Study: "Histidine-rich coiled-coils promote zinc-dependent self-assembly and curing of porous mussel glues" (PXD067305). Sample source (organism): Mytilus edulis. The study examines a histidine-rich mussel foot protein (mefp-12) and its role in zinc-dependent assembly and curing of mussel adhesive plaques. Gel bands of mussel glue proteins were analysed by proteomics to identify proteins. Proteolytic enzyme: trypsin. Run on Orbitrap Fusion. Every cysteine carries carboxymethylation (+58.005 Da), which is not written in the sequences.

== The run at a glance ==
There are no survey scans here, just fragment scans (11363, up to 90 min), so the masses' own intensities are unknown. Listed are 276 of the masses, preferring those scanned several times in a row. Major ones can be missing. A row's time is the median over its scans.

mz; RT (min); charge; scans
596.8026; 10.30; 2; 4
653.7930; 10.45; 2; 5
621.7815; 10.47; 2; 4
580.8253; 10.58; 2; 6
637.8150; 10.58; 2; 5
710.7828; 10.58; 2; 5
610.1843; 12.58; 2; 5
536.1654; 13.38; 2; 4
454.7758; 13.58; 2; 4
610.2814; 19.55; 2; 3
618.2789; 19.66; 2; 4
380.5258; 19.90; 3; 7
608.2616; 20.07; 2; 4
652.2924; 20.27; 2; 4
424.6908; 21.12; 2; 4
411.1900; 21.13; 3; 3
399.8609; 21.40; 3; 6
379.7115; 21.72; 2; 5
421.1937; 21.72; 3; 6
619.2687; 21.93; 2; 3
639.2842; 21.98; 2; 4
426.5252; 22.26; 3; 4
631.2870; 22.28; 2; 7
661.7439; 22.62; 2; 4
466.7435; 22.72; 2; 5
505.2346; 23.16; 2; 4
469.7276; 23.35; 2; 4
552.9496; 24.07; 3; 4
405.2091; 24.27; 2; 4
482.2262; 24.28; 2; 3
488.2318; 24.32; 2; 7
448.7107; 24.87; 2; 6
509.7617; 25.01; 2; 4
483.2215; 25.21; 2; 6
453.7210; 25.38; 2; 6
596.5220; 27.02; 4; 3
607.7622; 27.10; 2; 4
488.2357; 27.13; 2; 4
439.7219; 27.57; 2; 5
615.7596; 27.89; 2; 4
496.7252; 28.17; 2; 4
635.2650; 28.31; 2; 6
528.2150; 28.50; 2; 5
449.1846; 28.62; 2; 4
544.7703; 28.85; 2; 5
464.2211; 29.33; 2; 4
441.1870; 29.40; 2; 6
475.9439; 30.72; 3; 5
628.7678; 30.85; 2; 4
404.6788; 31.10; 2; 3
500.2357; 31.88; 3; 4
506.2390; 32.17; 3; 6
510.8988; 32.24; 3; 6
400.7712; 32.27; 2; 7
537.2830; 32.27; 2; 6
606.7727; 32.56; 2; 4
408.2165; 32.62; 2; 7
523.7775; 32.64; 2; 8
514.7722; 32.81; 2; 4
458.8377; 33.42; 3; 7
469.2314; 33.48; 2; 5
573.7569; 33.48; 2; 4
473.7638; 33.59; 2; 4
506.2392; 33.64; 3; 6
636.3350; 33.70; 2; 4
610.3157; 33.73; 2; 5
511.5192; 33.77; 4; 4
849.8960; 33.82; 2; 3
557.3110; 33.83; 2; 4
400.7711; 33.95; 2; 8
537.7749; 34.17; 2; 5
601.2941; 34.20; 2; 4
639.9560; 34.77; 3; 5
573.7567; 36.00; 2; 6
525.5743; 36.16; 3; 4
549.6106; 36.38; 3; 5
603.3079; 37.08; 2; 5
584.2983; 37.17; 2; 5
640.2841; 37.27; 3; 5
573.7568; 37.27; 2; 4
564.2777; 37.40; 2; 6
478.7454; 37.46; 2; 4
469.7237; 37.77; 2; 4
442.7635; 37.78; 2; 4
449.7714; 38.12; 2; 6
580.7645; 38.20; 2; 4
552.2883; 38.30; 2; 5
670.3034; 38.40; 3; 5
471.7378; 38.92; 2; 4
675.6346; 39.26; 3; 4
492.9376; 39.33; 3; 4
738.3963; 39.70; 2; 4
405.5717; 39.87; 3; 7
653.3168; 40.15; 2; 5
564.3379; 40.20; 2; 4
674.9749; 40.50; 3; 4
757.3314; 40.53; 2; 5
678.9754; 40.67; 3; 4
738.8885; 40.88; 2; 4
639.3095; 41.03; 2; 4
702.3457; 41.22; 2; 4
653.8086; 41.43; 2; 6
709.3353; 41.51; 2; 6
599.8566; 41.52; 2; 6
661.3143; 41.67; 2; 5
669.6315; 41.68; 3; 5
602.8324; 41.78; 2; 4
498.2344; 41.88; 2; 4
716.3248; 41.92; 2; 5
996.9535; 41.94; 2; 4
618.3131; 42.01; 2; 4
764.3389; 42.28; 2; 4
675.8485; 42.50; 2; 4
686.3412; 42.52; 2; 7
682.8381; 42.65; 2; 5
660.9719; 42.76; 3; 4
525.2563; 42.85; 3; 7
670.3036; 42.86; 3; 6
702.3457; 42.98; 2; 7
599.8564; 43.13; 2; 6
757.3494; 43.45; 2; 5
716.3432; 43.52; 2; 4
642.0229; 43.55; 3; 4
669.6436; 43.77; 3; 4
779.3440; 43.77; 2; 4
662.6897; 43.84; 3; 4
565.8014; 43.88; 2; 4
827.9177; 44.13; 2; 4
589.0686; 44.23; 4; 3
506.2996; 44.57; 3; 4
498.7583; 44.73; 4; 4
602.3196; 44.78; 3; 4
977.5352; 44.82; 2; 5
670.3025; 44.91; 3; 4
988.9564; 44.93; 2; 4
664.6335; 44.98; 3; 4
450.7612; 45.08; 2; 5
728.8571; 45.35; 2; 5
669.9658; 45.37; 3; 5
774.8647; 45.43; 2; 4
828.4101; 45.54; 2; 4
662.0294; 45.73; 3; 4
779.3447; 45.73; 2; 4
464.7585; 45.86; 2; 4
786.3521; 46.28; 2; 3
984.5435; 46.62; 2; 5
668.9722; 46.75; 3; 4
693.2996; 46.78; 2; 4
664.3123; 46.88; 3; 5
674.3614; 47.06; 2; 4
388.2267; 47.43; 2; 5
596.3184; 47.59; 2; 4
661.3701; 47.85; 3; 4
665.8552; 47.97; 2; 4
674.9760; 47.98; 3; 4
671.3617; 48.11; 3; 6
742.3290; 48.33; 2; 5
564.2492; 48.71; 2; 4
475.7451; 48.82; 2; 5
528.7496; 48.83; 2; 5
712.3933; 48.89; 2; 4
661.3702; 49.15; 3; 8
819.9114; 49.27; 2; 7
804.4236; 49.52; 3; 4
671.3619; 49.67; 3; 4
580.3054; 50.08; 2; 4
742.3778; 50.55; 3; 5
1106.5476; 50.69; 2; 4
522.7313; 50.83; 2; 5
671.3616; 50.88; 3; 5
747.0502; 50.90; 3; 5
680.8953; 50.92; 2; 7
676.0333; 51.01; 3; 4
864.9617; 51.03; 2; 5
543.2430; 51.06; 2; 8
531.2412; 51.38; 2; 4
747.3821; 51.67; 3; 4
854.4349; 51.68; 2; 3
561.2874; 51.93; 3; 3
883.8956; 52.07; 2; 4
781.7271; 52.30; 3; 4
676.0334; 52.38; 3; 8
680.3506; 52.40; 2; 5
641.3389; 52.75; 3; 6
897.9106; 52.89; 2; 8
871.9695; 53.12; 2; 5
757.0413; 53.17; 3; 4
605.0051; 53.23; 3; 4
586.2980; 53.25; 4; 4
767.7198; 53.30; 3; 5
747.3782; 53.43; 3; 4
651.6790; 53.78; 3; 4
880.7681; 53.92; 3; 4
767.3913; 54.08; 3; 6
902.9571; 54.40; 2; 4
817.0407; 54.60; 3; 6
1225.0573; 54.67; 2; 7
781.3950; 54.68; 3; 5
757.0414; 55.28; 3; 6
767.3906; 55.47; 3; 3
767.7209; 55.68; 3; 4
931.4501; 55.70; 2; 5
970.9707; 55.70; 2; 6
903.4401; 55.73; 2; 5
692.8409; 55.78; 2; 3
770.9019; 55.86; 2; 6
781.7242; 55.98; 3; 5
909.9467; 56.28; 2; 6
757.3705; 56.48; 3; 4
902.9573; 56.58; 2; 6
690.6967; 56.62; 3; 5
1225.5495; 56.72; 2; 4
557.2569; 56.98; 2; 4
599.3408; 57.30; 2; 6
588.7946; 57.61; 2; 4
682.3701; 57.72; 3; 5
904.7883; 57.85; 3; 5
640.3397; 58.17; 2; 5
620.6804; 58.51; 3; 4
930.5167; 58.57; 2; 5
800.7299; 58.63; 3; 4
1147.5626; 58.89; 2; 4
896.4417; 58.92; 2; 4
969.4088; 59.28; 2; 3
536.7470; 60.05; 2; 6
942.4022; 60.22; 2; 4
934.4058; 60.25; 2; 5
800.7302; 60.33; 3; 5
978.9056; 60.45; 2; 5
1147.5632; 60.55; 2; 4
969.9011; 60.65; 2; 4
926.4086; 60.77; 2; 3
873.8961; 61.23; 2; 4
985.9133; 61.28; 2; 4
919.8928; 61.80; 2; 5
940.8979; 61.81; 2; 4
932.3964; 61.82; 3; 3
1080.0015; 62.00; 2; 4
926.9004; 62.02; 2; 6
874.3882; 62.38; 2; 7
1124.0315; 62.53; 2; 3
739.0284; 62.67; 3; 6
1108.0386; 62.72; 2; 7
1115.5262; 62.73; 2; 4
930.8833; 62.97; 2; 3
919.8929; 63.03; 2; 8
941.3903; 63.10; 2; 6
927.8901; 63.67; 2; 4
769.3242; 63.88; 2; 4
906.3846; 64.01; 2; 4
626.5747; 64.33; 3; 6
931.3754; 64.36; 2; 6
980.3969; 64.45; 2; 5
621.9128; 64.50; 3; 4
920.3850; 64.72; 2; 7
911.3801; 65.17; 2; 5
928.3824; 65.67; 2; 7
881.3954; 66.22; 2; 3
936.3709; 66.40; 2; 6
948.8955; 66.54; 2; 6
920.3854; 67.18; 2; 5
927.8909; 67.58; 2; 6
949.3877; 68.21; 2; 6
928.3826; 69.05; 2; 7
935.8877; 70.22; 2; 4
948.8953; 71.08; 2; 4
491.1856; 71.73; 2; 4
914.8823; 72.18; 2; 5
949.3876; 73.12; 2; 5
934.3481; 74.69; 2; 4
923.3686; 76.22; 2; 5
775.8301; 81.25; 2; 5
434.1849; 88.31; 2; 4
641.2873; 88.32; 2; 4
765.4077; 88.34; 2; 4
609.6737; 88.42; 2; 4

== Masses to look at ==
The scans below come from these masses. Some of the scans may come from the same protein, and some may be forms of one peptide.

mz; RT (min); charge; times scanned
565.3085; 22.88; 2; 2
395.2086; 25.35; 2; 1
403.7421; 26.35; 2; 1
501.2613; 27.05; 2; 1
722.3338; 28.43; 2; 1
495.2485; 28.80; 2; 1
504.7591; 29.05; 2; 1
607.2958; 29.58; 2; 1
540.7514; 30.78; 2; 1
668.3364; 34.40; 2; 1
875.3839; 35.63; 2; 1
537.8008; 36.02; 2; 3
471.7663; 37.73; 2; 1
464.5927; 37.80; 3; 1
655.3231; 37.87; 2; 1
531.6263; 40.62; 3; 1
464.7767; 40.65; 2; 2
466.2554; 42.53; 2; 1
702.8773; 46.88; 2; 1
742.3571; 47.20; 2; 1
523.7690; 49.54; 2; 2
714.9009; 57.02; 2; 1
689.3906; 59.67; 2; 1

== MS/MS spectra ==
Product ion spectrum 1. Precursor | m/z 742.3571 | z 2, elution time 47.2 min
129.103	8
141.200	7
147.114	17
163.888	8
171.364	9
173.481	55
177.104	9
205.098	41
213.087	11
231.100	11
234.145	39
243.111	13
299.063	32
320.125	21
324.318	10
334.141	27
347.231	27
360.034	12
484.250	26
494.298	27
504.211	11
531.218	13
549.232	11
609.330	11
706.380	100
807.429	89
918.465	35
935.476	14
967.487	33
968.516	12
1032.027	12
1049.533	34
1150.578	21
Ions assigned: y1 +K at 147.114 | y2 +S at 234.145 | y3 +L at 347.231 | y4 +F at 494.298 | y5 +D at 609.330 | y6 +P at 706.380 | y7 +T at 807.429 | y8 +Q at 935.476 | y9 +N at 1049.533 | y10 +T at 1150.578 | b2 +FG at 205.098 | b3 +E at 334.141 | b5 +TN at 549.232 | y1-18 at 129.103 | y8-17 at 918.465 | b5-18 at 531.218 | a2 at 177.104 | internal PD at 213.087 | internal ET at 231.100 | internal NQ at 243.111
Peptide: FGETNQTPDFLSK
Est. probability: 0.99

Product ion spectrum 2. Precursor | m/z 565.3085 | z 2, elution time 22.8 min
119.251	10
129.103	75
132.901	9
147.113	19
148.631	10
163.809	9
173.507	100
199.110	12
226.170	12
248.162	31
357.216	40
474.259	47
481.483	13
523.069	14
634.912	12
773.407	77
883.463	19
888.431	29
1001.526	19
Ions assigned: y1 +K at 147.113 | y2 +T at 248.162 | y4 +PE at 474.259 | y7 +PTT at 773.407 | y8 +D at 888.431 | y9 +L at 1001.526 | b3 +KLD at 357.216 | y1-18 at 129.103 | internal PT at 199.110
Peptide: KLDPTTPETK
Est. probability: 0.99

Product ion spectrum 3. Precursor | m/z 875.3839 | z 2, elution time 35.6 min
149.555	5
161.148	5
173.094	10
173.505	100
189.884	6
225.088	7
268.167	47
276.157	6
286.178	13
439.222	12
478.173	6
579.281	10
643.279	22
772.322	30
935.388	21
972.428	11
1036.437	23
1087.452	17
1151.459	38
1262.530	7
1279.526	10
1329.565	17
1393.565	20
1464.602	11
Ions assigned: y2 +EK at 276.157 | y3 +Y at 439.222 | y5 +GM(ox) at 643.279 | y6 +E at 772.322 | y7 +Y at 935.388 | y8 +T at 1036.437 | y9 +D at 1151.459 | y10 +Q at 1279.526 | y11 +N at 1393.565 | y12 +A at 1464.602 | b2 +AT at 173.094 | b3 +L at 286.178 | y5-64 at 579.281 | y11-64 at 1329.565 | b3-18 at 268.167
Peptide: ATLANQDTYEGM(ox)YEK
Est. probability: 0.99

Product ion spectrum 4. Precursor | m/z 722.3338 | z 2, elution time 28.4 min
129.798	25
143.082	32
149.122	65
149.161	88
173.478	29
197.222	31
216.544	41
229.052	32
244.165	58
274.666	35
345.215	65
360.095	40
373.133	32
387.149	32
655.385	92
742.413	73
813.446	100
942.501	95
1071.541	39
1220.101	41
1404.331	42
Ions assigned: y2 +PK at 244.165 | y3 +T at 345.215 | y6 +PNV at 655.385 | y7 +S at 742.413 | y8 +A at 813.446 | y9 +E at 942.501 | y10 +E at 1071.541 | b2 +AA at 143.082 | b4 +DD at 373.133
Peptide: AADDEEASPNVTPK
Est. probability: 0.99

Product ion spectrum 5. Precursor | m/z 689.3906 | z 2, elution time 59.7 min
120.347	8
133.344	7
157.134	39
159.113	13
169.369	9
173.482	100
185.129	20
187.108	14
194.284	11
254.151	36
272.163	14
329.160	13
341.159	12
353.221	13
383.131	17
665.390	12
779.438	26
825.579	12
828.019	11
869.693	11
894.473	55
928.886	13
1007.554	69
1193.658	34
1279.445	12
Ions assigned: y5 at 665.390 | y6 +N at 779.438 | y7 +D at 894.473 | y8 +L at 1007.554 | y10 +SV at 1193.658 | b2 +AL at 185.129 | b3 +S at 272.163 | b3-18 at 254.151 | b4-18 at 353.221 | a2 at 157.134 | internal SV-28 at 159.113 | internal SV at 187.108
Peptide: ALSVLDNYLLTR
Est. probability: 0.99

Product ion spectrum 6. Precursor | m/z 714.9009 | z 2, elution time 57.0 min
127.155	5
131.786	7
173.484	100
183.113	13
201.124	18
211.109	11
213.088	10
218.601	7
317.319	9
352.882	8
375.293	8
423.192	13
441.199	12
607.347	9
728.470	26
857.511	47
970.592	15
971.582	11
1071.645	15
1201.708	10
Ions assigned: y7 at 728.470 | y8 +E at 857.511 | y9 +I at 970.592 | y10 +T at 1071.645 | b2-18 at 211.109 | b4-18 at 441.199 | a2 at 201.124
Peptide: EVETIEGVQALLK
Est. probability: 0.90

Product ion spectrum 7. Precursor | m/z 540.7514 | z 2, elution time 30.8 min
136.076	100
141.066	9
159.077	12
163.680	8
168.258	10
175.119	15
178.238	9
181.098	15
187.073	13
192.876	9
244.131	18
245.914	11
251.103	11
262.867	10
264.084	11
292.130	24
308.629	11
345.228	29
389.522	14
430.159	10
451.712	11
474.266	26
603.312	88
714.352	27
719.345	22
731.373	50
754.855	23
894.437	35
Ions assigned: y1 +R at 175.119 | y3 +GL at 345.228 | y4 +E at 474.266 | y5 +E at 603.312 | y6 +Q at 731.373 | y7 +Y at 894.437 | b2 +AD at 187.073 | y6-17 at 714.352 | a2 at 159.077 | internal YQ at 292.130 | immonium Y at 136.076
Peptide: ADYQEEGLR
Est. probability: 0.99

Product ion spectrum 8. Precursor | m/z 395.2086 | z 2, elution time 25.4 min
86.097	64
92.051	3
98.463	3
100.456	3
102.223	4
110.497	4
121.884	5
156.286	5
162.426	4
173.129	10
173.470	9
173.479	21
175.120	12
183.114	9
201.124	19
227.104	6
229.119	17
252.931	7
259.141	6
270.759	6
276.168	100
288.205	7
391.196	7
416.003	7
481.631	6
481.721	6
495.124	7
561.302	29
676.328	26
Ions assigned: y1 +R at 175.120 | y2 +T at 276.168 | y3 +D at 391.196 | y5 +AV at 561.302 | y6 +D at 676.328 | b2 +ID at 229.119 | y2-17 at 259.141 | a2 at 201.124 | immonium L/I at 86.097
Peptide: IDAVDTR
Est. probability: 0.98

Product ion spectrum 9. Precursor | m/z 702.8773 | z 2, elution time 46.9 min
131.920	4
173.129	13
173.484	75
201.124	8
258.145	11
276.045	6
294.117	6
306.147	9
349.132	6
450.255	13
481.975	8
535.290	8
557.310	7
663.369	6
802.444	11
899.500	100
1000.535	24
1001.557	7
Ions assigned: y5 at 535.290 | y8 +GPI at 802.444 | y9 +P at 899.500 | y9^2 at 450.255 | y10 +T at 1000.535 | b2 +SL at 201.124 | b3 +G at 258.145 | a2 at 173.129 | internal GFT at 306.147
Peptide: SLGFTPGPIGTTTR
Est. probability: 0.90

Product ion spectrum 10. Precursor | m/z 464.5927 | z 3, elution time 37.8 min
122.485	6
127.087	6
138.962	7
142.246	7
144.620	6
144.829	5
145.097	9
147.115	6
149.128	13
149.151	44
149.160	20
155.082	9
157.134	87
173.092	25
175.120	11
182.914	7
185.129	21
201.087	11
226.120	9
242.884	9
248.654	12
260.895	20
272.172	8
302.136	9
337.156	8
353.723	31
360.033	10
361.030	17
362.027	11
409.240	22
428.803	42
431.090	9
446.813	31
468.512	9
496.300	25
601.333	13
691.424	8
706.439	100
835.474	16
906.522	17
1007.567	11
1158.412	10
Ions assigned: y1 +R at 175.120 | y4 +HIA at 496.300 | y4^2 at 248.654 | y6 +PL at 706.439 | y6^2 at 353.723 | y7 +E at 835.474 | y8 +A at 906.522 | y9 +T at 1007.567 | b2 +AL at 185.129 | y7-18^2 at 409.240 | a2 at 157.134 | internal AT-28 at 145.097 | internal AT-18 at 155.082 | internal AT at 173.092 | internal EA at 201.087 | internal EAT at 302.136
Peptide: ALEATAEPLHIAR
Est. probability: 0.99

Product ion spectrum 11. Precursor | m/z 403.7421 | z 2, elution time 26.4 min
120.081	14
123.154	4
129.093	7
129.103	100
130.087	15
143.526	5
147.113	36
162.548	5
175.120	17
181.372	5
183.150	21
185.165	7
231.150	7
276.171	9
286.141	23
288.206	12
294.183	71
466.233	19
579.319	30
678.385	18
Ions assigned: y1 +K at 147.113 | y2 +F at 294.183 | y4 +GD at 466.233 | y5 +I at 579.319 | y6 +V at 678.385 | y1-18 at 129.103 | y1-17 at 130.087 | y2-18 at 276.171 | internal IGD at 286.141 | immonium F at 120.081
Peptide: KVIGDFK
Est. probability: 0.99

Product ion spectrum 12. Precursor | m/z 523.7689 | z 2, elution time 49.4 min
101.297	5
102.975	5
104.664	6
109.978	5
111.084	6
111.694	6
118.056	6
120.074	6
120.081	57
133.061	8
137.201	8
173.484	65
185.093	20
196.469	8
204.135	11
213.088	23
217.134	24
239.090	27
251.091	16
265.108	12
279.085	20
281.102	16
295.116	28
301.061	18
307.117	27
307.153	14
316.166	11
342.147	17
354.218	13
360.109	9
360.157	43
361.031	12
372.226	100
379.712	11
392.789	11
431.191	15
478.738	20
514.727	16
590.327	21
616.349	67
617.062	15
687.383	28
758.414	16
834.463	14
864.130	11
Ions assigned: y2 +GK at 204.135 | y4 +PA at 372.226 | y6 +PF at 616.349 | y7 +A at 687.383 | b2 +DP at 213.088 | b3 +F at 360.157 | b4 +A at 431.191 | b3-18 at 342.147 | a2 at 185.093 | internal PFA at 316.166 | immonium F at 120.081
Peptide: DPFAPFPAGK
Est. probability: 0.99

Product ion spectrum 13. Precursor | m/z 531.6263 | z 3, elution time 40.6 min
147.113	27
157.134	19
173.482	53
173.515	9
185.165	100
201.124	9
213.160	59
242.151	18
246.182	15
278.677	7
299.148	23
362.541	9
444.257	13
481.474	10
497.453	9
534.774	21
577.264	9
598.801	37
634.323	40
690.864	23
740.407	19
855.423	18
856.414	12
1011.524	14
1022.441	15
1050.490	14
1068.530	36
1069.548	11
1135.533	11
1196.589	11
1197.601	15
Ions assigned: y1 +K at 147.113 | y2 +V at 246.182 | y6 at 740.407 | y7 +D at 855.423 | y9 +GV at 1011.524 | y10 +G at 1068.530 | y10^2 at 534.774 | y12 +GA at 1196.589 | y12^2 at 598.801 | y13^2 +A at 634.323 | y14^2 +L at 690.864 | b2 +IV at 213.160 | a2 at 185.165 | internal LAG at 242.151 | y12 iso1 at 1197.601
Peptide: IVLAGAGGVDHDELVK
Est. probability: 0.99

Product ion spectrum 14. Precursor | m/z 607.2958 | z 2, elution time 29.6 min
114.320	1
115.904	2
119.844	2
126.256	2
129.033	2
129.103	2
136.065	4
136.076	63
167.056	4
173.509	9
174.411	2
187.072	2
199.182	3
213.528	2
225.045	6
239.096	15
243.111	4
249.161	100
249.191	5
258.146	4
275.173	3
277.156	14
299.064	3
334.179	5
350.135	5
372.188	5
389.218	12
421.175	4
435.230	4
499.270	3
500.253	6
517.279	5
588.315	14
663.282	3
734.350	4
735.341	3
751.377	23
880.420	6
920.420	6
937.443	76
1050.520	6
Ions assigned: y2 +QK at 275.173 | y3 +N at 389.218 | y4 +Q at 517.279 | y5 +A at 588.315 | y6 +Y at 751.377 | y7 +E at 880.420 | y8 +G at 937.443 | y9 +I at 1050.520 | b2 +YI at 277.156 | b3 +G at 334.179 | y1-18 at 129.103 | y2-17 at 258.146 | y3-17 at 372.188 | y4-17 at 500.253 | y6-17 at 734.350 | y8-17 at 920.420 | a2 at 249.161 | internal GE at 187.072 | internal QN at 243.111 | internal GEY at 350.135 | internal GEYA at 421.175 | immonium Y at 136.076
Peptide: YIGEYAQNQK
Est. probability: 0.99

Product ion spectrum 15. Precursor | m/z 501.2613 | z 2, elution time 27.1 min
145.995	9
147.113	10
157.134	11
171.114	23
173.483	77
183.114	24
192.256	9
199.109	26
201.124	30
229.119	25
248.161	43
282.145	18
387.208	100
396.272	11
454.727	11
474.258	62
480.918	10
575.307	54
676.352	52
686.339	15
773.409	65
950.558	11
Compared with scan 2, the neutral mass is about 128.09 Da lighter. Recurring here: that scan's y1, y2, y4 and y7. Shifted by that mass: scan 2's b3 to 229.119 (b2 here).
Ions assigned: y1 +K at 147.113 | y2 +T at 248.161 | y4 +PE at 474.258 | y5 +T at 575.307 | y6 +T at 676.352 | y7 +P at 773.409 | y7^2 at 387.208 | b2 +LD at 229.119 | a2 at 201.124 | internal PT-28 at 171.114 | internal PT at 199.109
Peptide: LDPTTPETK
Est. probability: 0.99

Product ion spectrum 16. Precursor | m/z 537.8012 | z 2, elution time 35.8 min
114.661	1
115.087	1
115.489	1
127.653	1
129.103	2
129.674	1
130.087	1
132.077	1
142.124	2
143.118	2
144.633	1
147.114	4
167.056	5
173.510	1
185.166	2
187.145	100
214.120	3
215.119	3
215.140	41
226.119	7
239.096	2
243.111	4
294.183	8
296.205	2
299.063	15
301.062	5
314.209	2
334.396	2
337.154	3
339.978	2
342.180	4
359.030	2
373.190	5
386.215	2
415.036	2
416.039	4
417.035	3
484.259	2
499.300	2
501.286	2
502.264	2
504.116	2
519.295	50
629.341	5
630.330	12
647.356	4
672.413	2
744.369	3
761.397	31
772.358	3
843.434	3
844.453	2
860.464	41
Ions assigned: y1 +K at 147.114 | y2 +F at 294.183 | y4 +PQ at 519.295 | y5 +Q at 647.356 | y6 +N at 761.397 | y7 +V at 860.464 | b2 +TL at 215.140 | b3 +V at 314.209 | y1-18 at 129.103 | y1-17 at 130.087 | y4-18 at 501.286 | y4-17 at 502.264 | y5-17 at 630.330 | y6-17 at 744.369 | y7-17 at 843.434 | a2 at 187.145 | internal VN at 214.120 | internal QP at 226.119 | internal NQ at 243.111 | internal VNQ at 342.180 | internal PQF at 373.190
Peptide: TLVNQPQFK
Est. probability: 0.99

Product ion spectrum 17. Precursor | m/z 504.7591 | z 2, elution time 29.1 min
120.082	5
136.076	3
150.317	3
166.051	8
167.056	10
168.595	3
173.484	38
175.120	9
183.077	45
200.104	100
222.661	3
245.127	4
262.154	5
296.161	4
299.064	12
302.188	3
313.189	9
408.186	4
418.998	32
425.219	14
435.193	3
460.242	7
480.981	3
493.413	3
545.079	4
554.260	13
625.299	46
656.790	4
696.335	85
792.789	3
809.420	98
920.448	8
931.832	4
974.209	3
Ions assigned: y1 +R at 175.120 | y2 +S at 262.154 | y3 +Y at 425.219 | y4 +E at 554.260 | y5 +A at 625.299 | y6 +A at 696.335 | y7 +I at 809.420 | b2 +AQ at 200.104 | b3 +I at 313.189 | y2-17 at 245.127 | y3-17 at 408.186 | y8-17 at 920.448 | y8-18^2 at 460.242 | b2-17 at 183.077 | b3-17 at 296.161 | internal AAEY at 435.193 | immonium Y at 136.076
Peptide: AQIAAEYSR
Est. probability: 0.99

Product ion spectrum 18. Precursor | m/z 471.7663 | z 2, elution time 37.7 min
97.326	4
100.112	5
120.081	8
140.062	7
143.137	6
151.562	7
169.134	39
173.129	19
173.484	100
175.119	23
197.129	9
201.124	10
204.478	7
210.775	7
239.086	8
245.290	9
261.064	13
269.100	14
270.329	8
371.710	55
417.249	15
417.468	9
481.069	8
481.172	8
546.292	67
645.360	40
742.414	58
Ions assigned: y1 +R at 175.119 | y3 +LE at 417.249 | y4 +E at 546.292 | y5 +V at 645.360 | y6 +P at 742.414 | y6^2 at 371.710 | b2 +IS at 201.124 | a2 at 173.129 | internal PV-28 at 169.134 | internal PV at 197.129
Peptide: ISPVELER
Est. probability: 0.99

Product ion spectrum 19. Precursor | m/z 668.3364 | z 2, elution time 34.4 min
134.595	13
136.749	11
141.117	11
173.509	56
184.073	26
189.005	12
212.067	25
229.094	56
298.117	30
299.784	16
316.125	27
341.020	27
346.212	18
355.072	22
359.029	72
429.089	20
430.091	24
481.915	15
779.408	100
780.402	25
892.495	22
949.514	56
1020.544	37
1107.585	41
Ions assigned: y4 at 346.212 | y8 at 779.408 | y9 +L at 892.495 | y10 +G at 949.514 | y11 +A at 1020.544 | y12 +S at 1107.585 | b2 +NN at 229.094 | b3 +S at 316.125 | b2-17 at 212.067 | b3-18 at 298.117
Peptide: NNSAGLGFTQGAAK
Est. probability: 0.90

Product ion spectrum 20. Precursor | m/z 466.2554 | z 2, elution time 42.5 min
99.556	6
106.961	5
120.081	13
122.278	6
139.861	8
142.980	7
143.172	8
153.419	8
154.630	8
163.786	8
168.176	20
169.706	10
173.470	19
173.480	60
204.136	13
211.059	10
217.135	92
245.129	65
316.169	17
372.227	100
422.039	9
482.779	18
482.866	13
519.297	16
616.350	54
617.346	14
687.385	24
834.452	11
Against scan 12, this peptide measures about 115.03 Da lighter. Shared peaks include scan 12's y2, y4, y6 and y7. Moved by the same mass: that scan's b3 to 245.129 (b2 here), b4 to 316.169 (b3 here).
Ions assigned: y2 +GK at 204.136 | y4 +PA at 372.227 | y5 +F at 519.297 | y6 +P at 616.350 | y7 +A at 687.385 | y8 +F at 834.452 | b2 +PF at 245.129 | b3 +A at 316.169 | a2 at 217.135 | immonium F at 120.081
Peptide: PFAPFPAGK
Est. probability: 0.99

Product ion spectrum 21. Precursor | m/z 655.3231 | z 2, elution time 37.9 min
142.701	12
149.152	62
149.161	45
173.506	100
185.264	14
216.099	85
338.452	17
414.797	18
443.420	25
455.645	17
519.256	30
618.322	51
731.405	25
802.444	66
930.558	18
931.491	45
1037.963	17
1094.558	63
Ions assigned: y4 at 519.256 | y5 +V at 618.322 | y6 +L at 731.405 | y7 +A at 802.444 | y8 +E at 931.491 | y9 +Y at 1094.558 | b2 +SQ at 216.099
Peptide: SQYEALVETNR
Est. probability: 0.99

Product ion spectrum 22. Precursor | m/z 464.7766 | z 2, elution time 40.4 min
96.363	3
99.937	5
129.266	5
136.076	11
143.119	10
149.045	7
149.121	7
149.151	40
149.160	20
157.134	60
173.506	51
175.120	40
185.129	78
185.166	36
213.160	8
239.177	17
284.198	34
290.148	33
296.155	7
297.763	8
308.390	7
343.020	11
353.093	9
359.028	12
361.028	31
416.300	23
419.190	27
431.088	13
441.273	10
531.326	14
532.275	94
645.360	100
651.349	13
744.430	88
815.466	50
Ions assigned: y1 +R at 175.120 | y2 +D at 290.148 | y3 +E at 419.190 | y4 +I at 532.275 | y5 +I at 645.360 | y6 +V at 744.430 | y7 +A at 815.466 | b2 +IA at 185.129 | b3 +V at 284.198 | a2 at 157.134 | internal VI-28 at 185.166 | internal VI at 213.160
Peptide: IAVIIEDR
Est. probability: 0.99

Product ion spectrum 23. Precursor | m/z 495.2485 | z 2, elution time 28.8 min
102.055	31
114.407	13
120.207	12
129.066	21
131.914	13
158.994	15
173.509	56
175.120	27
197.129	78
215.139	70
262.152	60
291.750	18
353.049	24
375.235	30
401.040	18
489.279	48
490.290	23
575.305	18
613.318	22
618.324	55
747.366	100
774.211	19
Ions assigned: y1 +R at 175.120 | y2 +S at 262.152 | y3 +I at 375.235 | y4 +N at 489.279 | y5 +E at 618.324 | y6 +E at 747.366 | a1 at 102.055 | a2 at 215.139
Peptide: EIEENISR
Est. probability: 0.99

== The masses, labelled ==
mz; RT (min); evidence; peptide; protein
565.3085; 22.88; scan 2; KLDPTTPETK; Elongation factor 1-gamma (A0A8S3TL22)
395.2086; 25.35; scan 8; IDAVDTR; PMPCB (A0A8S3U3K4)
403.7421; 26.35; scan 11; KVIGDFK; Elongation factor 1-gamma (A0A8S3TL22)
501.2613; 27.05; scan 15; LDPTTPETK; Elongation factor 1-gamma (A0A8S3TL22)
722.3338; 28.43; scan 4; AADDEEASPNVTPK; Radial spoke head 1 homolog (A0A8S3RFC1)
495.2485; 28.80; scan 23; EIEENISR; Tektin-1 (A0A8S3UZ34)
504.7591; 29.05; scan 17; AQIAAEYSR; Elongation factor 1-gamma (A0A8S3TL22)
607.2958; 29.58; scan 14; YIGEYAQNQK; Radial spoke head 1 homolog (A0A8S3RFC1)
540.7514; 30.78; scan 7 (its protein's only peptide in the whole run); ADYQEEGLR; ACTR2 (A0A8S3QJC0) (rests on one peptide)
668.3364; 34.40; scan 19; NNSAGLGFTQGAAK; Tektin-1 (A0A8S3UZ34)
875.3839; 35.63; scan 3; ATLANQDTYEGM(ox)YEK; Radial spoke head 1 homolog (A0A8S3RFC1)
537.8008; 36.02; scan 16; TLVNQPQFK; Elongation factor 1-gamma (A0A8S3TL22)
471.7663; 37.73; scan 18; ISPVELER; PMPCB (A0A8S3U3K4)
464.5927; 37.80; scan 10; ALEATAEPLHIAR; Tektin-1 (A0A8S3UZ34)
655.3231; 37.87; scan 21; SQYEALVETNR; -
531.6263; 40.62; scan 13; IVLAGAGGVDHDELVK; PMPCB (A0A8S3U3K4)
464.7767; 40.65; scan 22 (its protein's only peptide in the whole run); IAVIIEDR; RWD domain-containing protein 1 (A0A8S3UTQ5) (rests on one peptide)
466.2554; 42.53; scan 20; PFAPFPAGK; Elongation factor 1-gamma (A0A8S3TL22)
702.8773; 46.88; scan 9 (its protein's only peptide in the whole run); SLGFTPGPIGTTTR; LEM domain-containing protein (A0A8S3S4I4) (rests on one peptide)
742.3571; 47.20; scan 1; FGETNQTPDFLSK; Elongation factor 1-gamma (A0A8S3TL22)
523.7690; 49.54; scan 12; DPFAPFPAGK; Elongation factor 1-gamma (A0A8S3TL22)
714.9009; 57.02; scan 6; EVETIEGVQALLK; Tektin-1 (A0A8S3UZ34)
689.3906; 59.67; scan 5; ALSVLDNYLLTR; Elongation factor 1-gamma (A0A8S3TL22)

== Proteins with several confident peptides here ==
- Scans 1, 2, 5, 11, 12, 15, 16, 17 and 20: 9 peptides of Elongation factor 1-gamma (MEDL_43328, A0A8S3TL22). These scans cover residues 18-26, 36-48, 134-145, 189-204, 265-274 and 374-383 of its 408 residues.
- Scans 3, 4 and 14: 3 peptides of Radial spoke head 1 homolog (MEDL_19809, A0A8S3RFC1). These scans cover residues 36-50, 67-76 and 197-210 of its 345 residues.
- Scans 6, 10, 19 and 23: 4 peptides of Tektin-1 (MEDL_62463, A0A8S3UZ34). These scans cover residues 669-681, 707-719, 761-774 and 859-866 of its 970 residues.
- Scans 8, 13 and 18: 3 peptides of PMPCB (MEDL_52818, A0A8S3U3K4). These scans cover residues 226-241, 366-373 and 416-422 of its 463 residues.